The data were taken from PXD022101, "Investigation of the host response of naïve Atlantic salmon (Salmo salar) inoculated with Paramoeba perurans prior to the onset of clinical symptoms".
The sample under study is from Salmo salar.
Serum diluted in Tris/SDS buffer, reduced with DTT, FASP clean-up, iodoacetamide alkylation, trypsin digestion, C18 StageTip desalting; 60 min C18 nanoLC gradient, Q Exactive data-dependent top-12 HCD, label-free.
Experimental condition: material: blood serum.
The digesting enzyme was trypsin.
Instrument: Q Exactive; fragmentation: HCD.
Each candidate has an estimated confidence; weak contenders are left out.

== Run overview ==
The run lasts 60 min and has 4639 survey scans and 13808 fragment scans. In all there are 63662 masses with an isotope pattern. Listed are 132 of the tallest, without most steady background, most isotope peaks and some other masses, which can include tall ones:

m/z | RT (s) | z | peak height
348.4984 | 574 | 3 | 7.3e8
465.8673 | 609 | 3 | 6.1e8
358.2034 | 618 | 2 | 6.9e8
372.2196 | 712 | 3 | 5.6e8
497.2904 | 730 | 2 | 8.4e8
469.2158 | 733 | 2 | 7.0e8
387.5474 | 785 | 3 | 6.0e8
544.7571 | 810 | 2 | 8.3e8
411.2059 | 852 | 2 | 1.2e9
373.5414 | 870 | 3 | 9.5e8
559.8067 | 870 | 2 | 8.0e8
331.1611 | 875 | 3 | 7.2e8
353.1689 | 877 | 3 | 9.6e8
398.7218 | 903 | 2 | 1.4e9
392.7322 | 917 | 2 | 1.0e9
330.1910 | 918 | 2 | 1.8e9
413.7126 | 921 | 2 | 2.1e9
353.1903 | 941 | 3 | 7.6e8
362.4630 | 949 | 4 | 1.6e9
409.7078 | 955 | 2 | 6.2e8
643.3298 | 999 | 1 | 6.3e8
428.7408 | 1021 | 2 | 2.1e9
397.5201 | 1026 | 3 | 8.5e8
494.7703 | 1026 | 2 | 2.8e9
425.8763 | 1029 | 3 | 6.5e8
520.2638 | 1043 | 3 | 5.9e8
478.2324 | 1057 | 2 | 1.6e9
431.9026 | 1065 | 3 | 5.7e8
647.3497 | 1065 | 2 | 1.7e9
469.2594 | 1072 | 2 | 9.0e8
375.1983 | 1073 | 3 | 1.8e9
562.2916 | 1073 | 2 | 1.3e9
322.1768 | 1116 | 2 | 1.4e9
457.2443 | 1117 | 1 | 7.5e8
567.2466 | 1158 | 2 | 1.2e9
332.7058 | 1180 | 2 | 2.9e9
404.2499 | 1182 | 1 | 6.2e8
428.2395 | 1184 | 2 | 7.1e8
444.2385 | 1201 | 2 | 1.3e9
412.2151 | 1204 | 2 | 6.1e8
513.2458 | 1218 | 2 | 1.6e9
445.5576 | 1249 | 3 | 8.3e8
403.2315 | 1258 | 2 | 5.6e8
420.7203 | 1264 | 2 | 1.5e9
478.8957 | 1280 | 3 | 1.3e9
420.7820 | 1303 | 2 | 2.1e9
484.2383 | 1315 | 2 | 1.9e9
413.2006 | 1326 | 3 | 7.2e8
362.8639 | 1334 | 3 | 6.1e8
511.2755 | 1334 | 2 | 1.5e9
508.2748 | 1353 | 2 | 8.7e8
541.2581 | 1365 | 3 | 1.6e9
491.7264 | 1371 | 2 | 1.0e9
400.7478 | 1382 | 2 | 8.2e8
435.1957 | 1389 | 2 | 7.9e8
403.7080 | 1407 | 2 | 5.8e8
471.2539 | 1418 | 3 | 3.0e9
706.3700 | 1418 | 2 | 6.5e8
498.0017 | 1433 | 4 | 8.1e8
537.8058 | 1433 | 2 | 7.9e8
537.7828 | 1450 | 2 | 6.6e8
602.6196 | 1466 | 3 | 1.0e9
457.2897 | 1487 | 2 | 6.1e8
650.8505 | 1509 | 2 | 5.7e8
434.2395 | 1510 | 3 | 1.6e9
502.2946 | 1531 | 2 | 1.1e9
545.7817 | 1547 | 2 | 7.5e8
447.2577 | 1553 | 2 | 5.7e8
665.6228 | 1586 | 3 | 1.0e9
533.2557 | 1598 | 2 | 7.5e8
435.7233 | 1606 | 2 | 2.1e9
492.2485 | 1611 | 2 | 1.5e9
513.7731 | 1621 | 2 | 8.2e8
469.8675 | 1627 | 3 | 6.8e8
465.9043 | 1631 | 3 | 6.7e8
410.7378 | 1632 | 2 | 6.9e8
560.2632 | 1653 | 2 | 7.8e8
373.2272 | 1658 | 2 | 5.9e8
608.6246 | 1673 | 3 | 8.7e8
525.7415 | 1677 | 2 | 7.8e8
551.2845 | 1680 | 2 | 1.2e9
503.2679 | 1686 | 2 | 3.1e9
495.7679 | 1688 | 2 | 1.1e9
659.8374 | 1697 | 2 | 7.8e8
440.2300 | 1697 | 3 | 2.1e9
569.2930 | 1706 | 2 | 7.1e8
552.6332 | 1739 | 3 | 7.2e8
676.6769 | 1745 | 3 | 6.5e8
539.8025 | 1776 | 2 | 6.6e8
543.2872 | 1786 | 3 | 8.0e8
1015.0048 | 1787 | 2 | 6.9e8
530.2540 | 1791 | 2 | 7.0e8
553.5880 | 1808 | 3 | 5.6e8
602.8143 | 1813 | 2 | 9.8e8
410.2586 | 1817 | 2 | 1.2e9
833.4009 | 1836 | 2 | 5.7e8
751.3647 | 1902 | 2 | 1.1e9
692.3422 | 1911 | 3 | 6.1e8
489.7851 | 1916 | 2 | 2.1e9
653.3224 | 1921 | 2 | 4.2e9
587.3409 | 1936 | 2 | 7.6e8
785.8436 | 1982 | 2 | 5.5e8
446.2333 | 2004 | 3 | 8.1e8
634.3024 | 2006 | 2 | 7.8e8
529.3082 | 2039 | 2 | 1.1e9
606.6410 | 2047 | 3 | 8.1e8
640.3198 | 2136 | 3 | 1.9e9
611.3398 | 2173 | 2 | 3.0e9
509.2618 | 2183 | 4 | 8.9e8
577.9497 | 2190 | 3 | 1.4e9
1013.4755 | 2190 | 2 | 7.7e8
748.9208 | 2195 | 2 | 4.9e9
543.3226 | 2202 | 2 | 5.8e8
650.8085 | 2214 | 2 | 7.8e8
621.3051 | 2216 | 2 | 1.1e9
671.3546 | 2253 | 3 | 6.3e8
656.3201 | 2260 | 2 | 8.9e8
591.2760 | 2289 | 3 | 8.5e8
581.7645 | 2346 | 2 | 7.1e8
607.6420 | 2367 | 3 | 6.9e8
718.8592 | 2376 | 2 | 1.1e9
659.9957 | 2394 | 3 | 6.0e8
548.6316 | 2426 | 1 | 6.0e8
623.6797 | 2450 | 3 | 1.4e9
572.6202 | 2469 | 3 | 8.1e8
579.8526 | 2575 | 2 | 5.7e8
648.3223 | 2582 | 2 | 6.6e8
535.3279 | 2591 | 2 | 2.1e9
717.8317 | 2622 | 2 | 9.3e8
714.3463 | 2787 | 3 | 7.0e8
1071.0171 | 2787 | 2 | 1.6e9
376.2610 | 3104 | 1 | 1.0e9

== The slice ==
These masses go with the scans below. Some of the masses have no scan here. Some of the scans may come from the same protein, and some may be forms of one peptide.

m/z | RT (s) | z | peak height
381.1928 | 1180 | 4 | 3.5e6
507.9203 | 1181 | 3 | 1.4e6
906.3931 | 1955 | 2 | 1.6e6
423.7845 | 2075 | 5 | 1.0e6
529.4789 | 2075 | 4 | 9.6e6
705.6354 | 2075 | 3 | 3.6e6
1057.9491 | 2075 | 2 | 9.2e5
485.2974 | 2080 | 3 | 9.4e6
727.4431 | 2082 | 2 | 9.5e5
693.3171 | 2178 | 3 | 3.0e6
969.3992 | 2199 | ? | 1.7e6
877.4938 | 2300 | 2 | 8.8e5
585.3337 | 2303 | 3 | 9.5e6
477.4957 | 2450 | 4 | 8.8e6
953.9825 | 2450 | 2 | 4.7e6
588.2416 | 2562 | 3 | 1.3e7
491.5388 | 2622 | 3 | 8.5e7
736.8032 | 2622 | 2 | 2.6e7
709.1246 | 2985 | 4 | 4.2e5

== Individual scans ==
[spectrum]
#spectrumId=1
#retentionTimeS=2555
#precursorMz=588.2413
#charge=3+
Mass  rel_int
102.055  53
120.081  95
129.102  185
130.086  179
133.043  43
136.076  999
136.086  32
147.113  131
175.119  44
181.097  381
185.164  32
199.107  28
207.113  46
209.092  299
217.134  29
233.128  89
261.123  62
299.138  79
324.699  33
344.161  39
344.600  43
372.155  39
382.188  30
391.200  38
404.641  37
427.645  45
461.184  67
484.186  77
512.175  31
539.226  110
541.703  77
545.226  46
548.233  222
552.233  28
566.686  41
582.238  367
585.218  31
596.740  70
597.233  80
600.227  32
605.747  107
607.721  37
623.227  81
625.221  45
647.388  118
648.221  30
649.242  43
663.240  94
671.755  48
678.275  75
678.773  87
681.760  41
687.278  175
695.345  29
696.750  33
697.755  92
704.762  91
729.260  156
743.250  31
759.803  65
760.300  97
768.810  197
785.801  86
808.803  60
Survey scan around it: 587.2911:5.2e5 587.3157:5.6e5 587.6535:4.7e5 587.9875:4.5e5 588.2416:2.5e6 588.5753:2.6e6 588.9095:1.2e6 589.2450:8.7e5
Best match: EPYYDYAGAFQC[+57.0215]LK + a calcium ion in place of two protons (+37.947 Da) (site open) (0.40)
Matched peaks:
147.11	y1
605.75	y10++
687.28	y11++
768.81	y12++
545.23	y13+++
129.10	y1-H2O
130.09	y1-NH3
596.74	y10-H2O++
597.23	y10-NH3++
678.28	y11-H2O++
759.80	y12-H2O++
760.30	y12-NH3++
209.09	b2-H2O
372.16	b3-H2O
102.06	a1
199.11	a2
582.24	prec-H2O+++
233.13	PY-CO internal
261.12	PY internal
120.08	imm(F)
133.04	imm(C(cam))
136.08	imm(Y)
678.77	y11-H2O++ iso1

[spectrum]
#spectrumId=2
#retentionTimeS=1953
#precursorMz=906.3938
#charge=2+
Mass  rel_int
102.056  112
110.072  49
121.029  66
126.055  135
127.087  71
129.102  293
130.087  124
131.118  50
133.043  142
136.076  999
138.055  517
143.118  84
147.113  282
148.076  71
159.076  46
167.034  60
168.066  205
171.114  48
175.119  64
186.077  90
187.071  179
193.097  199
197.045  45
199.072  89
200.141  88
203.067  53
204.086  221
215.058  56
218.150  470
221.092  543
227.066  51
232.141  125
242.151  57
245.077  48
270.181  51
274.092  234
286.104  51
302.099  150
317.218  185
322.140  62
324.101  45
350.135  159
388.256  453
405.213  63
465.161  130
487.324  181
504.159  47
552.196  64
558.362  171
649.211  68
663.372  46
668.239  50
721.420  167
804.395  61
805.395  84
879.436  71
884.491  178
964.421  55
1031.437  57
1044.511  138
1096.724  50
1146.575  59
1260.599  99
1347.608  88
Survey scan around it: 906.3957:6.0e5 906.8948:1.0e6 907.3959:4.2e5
Best match: YGEDSDTC[+57.0215]YYAVAVAK (0.99)
Matched peaks:
147.11	y1
218.15	y2
317.22	y3
388.26	y4
487.32	y5
558.36	y6
721.42	y7
884.49	y8
1044.51	y9
1260.60	y11
221.09	b2
350.14	b3
465.16	b4
552.20	b5
129.10	y1-H2O
130.09	y1-NH3
200.14	y2-H2O
649.21	b6-H2O
193.10	a2
322.14	a3
143.12	AV-CO internal
159.08	GE-CO internal
171.11	AV internal
187.07	GE internal
203.07	DS internal
227.07	ED-H2O internal
242.15	AVA internal
245.08	ED internal
270.18	VAV internal
302.10	GED internal
324.10	C[+57.0215]Y internal
405.21	YAVA internal
102.06	imm(E)
133.04	imm(C(cam))
136.08	imm(Y)

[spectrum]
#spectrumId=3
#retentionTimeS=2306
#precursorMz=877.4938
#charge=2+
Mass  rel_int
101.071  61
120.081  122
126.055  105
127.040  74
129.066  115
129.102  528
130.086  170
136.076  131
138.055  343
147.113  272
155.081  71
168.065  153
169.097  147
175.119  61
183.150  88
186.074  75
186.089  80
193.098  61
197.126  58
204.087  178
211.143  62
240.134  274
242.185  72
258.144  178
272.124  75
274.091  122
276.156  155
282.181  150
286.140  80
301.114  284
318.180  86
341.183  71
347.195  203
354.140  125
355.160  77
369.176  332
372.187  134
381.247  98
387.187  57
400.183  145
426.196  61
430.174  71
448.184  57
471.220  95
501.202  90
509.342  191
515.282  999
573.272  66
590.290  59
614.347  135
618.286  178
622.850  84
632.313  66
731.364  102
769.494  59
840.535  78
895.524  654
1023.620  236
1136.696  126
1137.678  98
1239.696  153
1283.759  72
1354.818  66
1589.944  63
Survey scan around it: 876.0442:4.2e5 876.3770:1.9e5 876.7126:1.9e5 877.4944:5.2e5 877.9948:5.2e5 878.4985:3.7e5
Best match: GAGDVAFIKPLAVPAAEK (0.99)
Matched peaks:
147.11	y1
276.16	y2
347.20	y3
515.28	y5
614.35	y6
895.52	y9
1023.62	y10
1136.70	y11
1283.76	y12
1354.82	y13
129.07	b2
186.09	b3
301.11	b4
400.18	b5
471.22	b6
618.29	b7
731.36	b8
1239.70	b13
129.10	y1-H2O
130.09	y1-NH3
258.14	y2-H2O
101.07	a2
372.19	a5
590.29	a7
169.10	PA internal
183.15	PL-CO internal
197.13	VP internal
211.14	PL internal
240.13	PAA internal
242.19	IK internal
272.12	GDV internal
282.18	PLA internal
286.14	DVA internal
318.18	VAF internal
369.18	PAAE internal
381.25	PLAV internal
120.08	imm(F)

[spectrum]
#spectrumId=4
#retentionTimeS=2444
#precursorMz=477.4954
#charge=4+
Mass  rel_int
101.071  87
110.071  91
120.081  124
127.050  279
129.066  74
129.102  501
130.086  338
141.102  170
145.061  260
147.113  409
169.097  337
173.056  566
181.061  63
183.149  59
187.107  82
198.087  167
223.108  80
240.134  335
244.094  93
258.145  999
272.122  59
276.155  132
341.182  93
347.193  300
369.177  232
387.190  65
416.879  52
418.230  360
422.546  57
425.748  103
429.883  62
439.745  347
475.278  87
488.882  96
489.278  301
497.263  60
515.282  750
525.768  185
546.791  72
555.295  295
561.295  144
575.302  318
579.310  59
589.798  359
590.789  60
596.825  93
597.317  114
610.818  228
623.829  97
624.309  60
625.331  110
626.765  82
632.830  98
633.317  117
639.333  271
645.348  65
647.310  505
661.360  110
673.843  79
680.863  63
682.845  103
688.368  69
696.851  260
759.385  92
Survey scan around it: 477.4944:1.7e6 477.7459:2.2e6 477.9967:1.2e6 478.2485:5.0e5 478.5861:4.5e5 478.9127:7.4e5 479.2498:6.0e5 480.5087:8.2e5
Best match: DGAGDVAFIKPLAVPAAEK with a calcium ion in place of two protons (+37.947 Da); the site is not settled (0.40)
Matched peaks:
147.11	y1
276.16	y2
347.19	y3
418.23	y4
515.28	y5
258.15	y5++
555.30	y16+++
173.06	b2
244.09	b3
647.31	b13++
696.85	b14++
129.10	y1-H2O
130.09	y1-NH3
145.06	a2
101.07	GA-CO internal
129.07	GA internal
141.10	PA-CO internal
169.10	PA internal
240.13	PAA internal
272.12	AAE internal
369.18	PAAE internal
120.08	imm(F)

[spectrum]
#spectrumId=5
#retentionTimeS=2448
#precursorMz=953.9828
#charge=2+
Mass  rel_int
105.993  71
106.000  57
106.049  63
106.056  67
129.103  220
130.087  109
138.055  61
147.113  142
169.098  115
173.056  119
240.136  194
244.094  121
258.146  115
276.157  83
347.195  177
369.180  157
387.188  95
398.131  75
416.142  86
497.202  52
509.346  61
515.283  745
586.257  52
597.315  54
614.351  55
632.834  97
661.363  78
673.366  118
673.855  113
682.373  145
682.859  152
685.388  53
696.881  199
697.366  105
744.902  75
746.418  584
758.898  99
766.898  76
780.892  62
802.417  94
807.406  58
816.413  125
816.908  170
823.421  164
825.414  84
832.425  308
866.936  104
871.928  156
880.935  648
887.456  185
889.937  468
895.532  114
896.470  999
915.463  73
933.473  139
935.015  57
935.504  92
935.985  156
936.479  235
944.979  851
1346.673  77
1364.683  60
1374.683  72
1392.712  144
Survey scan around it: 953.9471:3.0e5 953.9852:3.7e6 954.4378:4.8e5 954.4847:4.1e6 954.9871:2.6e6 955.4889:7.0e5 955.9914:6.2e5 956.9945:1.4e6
Best match: no reliable match

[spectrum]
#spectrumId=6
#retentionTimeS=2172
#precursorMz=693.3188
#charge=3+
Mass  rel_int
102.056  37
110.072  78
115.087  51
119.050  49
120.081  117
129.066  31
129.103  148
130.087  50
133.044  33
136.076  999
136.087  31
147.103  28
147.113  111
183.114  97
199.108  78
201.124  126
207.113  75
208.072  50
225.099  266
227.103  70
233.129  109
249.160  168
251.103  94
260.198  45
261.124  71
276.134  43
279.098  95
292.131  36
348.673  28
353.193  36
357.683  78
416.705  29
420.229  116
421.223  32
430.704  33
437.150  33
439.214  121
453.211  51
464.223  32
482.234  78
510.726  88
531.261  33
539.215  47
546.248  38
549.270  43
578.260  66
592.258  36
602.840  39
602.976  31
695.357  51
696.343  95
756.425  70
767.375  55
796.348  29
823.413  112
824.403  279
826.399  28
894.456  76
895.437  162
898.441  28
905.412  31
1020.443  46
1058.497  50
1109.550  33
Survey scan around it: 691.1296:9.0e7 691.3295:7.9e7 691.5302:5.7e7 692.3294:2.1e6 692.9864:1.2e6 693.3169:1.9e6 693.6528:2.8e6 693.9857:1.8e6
Best match: SHKEPYYDYAGAFQ[+0.9840]C[+57.0215]LK (0.98)
Matched peaks:
147.11	y1
260.20	y2
420.23	y3
549.27	y4
696.34	y5
348.67	y5++
767.38	y6
824.40	y7
895.44	y8
1058.50	y9
225.10	b2
353.19	b3
482.23	b4
905.41	b7
453.21	b7++
1020.44	b8
510.73	b8++
592.26	b9++
129.10	y1-H2O
130.09	y1-NH3
531.26	y4-H2O
578.26	y10-H2O++
464.22	b4-H2O
129.07	AG internal
199.11	EP-CO internal
227.10	EP internal
233.13	PY-CO internal
251.10	YD-CO internal
261.12	PY internal
276.13	GAF internal
279.10	YD internal
292.13	YAG internal
437.15	FQ[+0.9840]C[+57.0215] internal
539.22	PYYD internal
102.06	imm(E)
110.07	imm(H)
120.08	imm(F)
133.04	imm(C(cam))
136.08	imm(Y)

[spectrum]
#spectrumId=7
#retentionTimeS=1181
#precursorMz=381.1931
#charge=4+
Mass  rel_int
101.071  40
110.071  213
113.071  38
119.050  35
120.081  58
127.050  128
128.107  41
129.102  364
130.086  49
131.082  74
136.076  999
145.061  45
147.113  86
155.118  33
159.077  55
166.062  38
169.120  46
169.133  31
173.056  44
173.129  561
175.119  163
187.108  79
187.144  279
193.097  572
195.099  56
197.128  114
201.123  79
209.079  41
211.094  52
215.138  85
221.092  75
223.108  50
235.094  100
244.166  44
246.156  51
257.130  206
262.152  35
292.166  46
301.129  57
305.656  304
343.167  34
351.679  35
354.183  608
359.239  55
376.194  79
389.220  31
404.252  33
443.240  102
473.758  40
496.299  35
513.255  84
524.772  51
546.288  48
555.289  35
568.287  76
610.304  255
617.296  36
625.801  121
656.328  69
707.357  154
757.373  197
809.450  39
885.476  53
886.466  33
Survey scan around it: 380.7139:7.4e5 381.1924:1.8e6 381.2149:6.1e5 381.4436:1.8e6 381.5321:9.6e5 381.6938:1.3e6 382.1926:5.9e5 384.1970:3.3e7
Best match: ASIDSYKTC[+57.0215]HLAR (0.99)
Matched peaks:
175.12	y1
246.16	y2
359.24	y3
496.30	y4
656.33	y5
757.37	y6
885.48	y7
443.24	y7++
524.77	y8++
568.29	y9++
625.80	y10++
159.08	b2
131.08	a2
244.17	a3
110.07	imm(H)
136.08	imm(Y)
Likely interfering peptide: GYTLPPHNSR (3+, m/z 381.20): b2 221.09, y2 262.15, y3 376.19, y4 513.26, y5 610.30, y6 707.36

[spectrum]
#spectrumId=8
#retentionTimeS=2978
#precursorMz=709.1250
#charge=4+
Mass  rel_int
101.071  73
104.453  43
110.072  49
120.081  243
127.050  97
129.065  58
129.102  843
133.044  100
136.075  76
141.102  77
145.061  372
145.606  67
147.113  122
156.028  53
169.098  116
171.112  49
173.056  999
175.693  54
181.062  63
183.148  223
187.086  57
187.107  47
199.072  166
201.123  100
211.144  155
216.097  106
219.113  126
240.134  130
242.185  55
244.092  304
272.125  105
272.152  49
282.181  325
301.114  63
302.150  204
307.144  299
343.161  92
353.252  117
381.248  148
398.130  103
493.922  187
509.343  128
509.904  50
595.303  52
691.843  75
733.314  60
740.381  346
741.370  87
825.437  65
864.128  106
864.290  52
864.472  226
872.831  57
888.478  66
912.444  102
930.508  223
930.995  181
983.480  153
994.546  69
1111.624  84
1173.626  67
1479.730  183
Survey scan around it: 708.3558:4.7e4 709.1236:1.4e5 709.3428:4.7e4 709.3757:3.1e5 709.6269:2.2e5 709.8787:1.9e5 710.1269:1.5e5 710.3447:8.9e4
Best match: DGAGDVAFIKPLAVPAAEKASYELLC[+57.0215]K (0.99)
Matched peaks:
147.11	y1
307.14	y2
912.44	y7
983.48	y8
691.84	y12++
1479.73	y13
740.38	y13++
493.92	y13+++
825.44	y15++
930.51	y17++
994.55	y18++
864.13	y24+++
173.06	b2
244.09	b3
301.11	b4
733.31	b8
129.10	y1-H2O
398.13	b5-H2O
145.06	a2
216.10	a3
101.07	GA-CO internal
129.07	GA internal
141.10	PA-CO internal
169.10	PA internal
171.11	VA internal
183.15	PL-CO internal
211.14	PL internal
219.11	AF internal
240.13	PAA internal
242.19	IK internal
272.13	GDV internal
282.18	PLA internal
343.16	AGDV internal
381.25	PLAV internal
120.08	imm(F)
133.04	imm(C(cam))
136.08	imm(Y)

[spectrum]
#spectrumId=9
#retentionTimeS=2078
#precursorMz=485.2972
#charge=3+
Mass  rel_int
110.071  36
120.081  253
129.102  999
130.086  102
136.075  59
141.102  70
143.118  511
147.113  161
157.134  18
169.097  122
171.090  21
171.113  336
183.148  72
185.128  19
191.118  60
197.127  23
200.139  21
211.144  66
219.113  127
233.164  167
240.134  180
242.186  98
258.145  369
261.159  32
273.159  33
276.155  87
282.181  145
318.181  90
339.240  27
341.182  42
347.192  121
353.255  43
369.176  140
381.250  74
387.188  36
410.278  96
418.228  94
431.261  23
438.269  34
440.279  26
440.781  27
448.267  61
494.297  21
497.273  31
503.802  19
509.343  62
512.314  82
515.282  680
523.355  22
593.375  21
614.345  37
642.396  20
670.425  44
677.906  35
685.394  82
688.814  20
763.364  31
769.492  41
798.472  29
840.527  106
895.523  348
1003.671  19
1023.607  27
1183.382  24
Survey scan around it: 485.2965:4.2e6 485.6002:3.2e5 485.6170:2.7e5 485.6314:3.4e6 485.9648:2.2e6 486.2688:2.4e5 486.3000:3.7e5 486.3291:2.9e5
Compared with scan 3, this peptide measures about 300.10 Da lighter. The peaks in common include scan 3's y1, y2, y3, y5, y6, y9 and y10. Shifted by that mass: that scan's b6 to 171.11 (b2 here), b7 to 318.18 (b3 here), b8 to 431.26 (b4 here).
Best match: VAFIKPLAVPAAEK (0.99)
Matched peaks:
147.11	y1
276.16	y2
347.19	y3
418.23	y4
515.28	y5
258.15	y5++
614.35	y6
685.39	y7
798.47	y8
895.52	y9
448.27	y9++
1023.61	y10
512.31	y10++
642.40	y12++
677.91	y13++
171.11	b2
318.18	b3
431.26	b4
769.49	b7
840.53	b8
129.10	y1-H2O
130.09	y1-NH3
497.27	y5-H2O
503.80	y10-NH3++
143.12	a2
141.10	PA-CO internal
157.13	LA-CO internal
169.10	PA internal
183.15	PL-CO internal
185.13	LA internal
191.12	AF-CO internal
197.13	VP internal
211.14	PL internal
219.11	AF internal
233.16	FI-CO internal
240.13	PAA internal
242.19	IK internal
261.16	FI internal
282.18	PLA internal
339.24	IKP internal
369.18	PAAE internal
381.25	PLAV internal
410.28	KPLA internal
120.08	imm(F)

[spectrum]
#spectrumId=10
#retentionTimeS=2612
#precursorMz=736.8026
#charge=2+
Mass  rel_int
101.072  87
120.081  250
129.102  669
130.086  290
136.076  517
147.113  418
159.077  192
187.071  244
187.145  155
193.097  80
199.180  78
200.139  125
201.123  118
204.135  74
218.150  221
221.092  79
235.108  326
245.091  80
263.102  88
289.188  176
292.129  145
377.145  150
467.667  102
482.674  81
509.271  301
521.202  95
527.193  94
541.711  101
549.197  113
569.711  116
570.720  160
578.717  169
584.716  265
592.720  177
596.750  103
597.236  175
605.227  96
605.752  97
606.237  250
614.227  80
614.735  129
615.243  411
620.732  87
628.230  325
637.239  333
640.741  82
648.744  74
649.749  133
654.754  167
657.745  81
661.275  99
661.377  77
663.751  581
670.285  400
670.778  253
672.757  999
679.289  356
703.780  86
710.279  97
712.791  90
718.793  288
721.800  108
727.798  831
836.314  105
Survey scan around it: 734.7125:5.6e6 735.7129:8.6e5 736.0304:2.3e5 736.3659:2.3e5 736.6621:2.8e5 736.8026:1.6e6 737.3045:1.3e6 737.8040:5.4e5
Best match: DFNLFSSDGYAAK with a calcium ion in place of two protons (+37.947 Da); the site is not settled (0.90)
Matched peaks:
147.11	y1
218.15	y2
289.19	y3
509.27	y5
836.31	y8
605.75	y11++
679.29	y12++
263.10	b2
377.15	b3
129.10	y1-H2O
130.09	y1-NH3
200.14	y2-H2O
201.12	y2-NH3
596.75	y11-H2O++
597.24	y11-NH3++
670.29	y12-H2O++
670.78	y12-NH3++
245.09	b2-H2O
235.11	a2
727.80	prec-H2O++
292.13	GYA internal
120.08	imm(F)
136.08	imm(Y)

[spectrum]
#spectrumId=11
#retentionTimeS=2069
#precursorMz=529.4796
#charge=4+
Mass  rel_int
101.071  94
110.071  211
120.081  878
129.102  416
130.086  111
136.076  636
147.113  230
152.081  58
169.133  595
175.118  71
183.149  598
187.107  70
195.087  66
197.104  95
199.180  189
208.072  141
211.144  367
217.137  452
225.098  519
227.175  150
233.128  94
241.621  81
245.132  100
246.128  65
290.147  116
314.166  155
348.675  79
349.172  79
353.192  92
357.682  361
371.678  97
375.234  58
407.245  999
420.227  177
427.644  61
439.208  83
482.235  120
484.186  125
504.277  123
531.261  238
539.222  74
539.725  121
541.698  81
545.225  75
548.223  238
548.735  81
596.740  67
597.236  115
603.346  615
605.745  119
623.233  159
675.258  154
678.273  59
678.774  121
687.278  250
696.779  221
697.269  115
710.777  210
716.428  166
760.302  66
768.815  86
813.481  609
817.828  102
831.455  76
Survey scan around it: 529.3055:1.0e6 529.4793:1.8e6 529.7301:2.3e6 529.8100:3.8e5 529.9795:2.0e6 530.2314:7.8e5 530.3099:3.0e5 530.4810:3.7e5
Relative to scan 6, this peptide measures about 36.95 Da heavier. Shared peaks include scan 6's b2, b3, b4, y1 and y3.
Best match: SHKEPYYDYAGAFQC[+57.0215]LK with a calcium ion in place of two protons (+37.947 Da) (unlocalised) (0.90)
Matched peaks:
147.11	y1
420.23	y3
605.75	y10++
687.28	y11++
768.82	y12++
225.10	b2
353.19	b3
482.24	b4
241.62	b4++
290.15	b5++
371.68	b6++
675.26	b11++
710.78	b12++
129.10	y1-H2O
130.09	y1-NH3
531.26	y4-NH3
596.74	y10-H2O++
597.24	y10-NH3++
678.27	y11-H2O++
760.30	y12-NH3++
197.10	a2
101.07	imm(Q)
110.07	imm(H)
120.08	imm(F)
136.08	imm(Y)

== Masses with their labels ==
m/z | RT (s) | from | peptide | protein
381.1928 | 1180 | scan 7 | ASIDSYKTC[+57.0215]HLAR | tf1 (or a close relative)
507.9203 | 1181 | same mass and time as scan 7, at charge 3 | ASIDSYKTC[+57.0215]HLAR | tf1 (or a close relative)
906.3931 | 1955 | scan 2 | YGEDSDTC[+57.0215]YYAVAVAK | tf1 (or a close relative)
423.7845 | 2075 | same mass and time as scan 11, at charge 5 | SHKEPYYDYAGAFQC[+57.0215]LK + a calcium ion in place of two protons (+37.947 Da) (site open) | tf1 (or a close relative)
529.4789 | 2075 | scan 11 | SHKEPYYDYAGAFQC[+57.0215]LK + a calcium ion in place of two protons (+37.947 Da) (site open) | tf1 (or a close relative)
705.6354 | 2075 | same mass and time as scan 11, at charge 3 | SHKEPYYDYAGAFQC[+57.0215]LK and a calcium ion in place of two protons (+37.947 Da), position not fixed by the fragments | tf1 (or a close relative)
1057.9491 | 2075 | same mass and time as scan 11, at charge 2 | SHKEPYYDYAGAFQC[+57.0215]LK with a calcium ion in place of two protons (+37.947 Da) (unlocalised) | tf1 (or a close relative)
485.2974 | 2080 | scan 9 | VAFIKPLAVPAAEK | tf1 (or a close relative)
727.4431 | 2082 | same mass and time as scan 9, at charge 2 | VAFIKPLAVPAAEK | tf1 (or a close relative)
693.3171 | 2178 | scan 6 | SHKEPYYDYAGAFQ[+0.9840]C[+57.0215]LK | tf1 (or a close relative)
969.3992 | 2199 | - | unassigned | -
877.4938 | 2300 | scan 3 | GAGDVAFIKPLAVPAAEK | tf1 (or a close relative)
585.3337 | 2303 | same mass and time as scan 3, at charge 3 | GAGDVAFIKPLAVPAAEK | tf1 (or a close relative)
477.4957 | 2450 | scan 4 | DGAGDVAFIKPLAVPAAEK + a calcium ion in place of two protons (+37.947 Da) (site open) (only a guess) | tf1 (or a close relative), if the peptide is right
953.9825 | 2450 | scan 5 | unassigned | -
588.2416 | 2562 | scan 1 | EPYYDYAGAFQC[+57.0215]LK with a calcium ion in place of two protons (+37.947 Da); the site is not settled (only a guess) | tf1 (or a close relative), if the peptide is right
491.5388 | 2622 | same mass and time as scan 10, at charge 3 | DFNLFSSDGYAAK + a calcium ion in place of two protons (+37.947 Da) (site open) | tf1 (or a close relative)
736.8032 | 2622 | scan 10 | DFNLFSSDGYAAK with a calcium ion in place of two protons (+37.947 Da) (unlocalised) | tf1 (or a close relative)
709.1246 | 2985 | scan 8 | DGAGDVAFIKPLAVPAAEKASYELLC[+57.0215]K | tf1 (or a close relative)

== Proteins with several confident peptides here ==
- Scans 2, 3, 6, 7, 8, 9, 10 and 11: 7 peptides of Serotransferrin-1 (tf1, P80426). These scans cover residues 96-111, 193-236, 241-253 and 280-292 of its 690 residues. Each could also come from a close relative. Scans 1 and 4 may belong here too.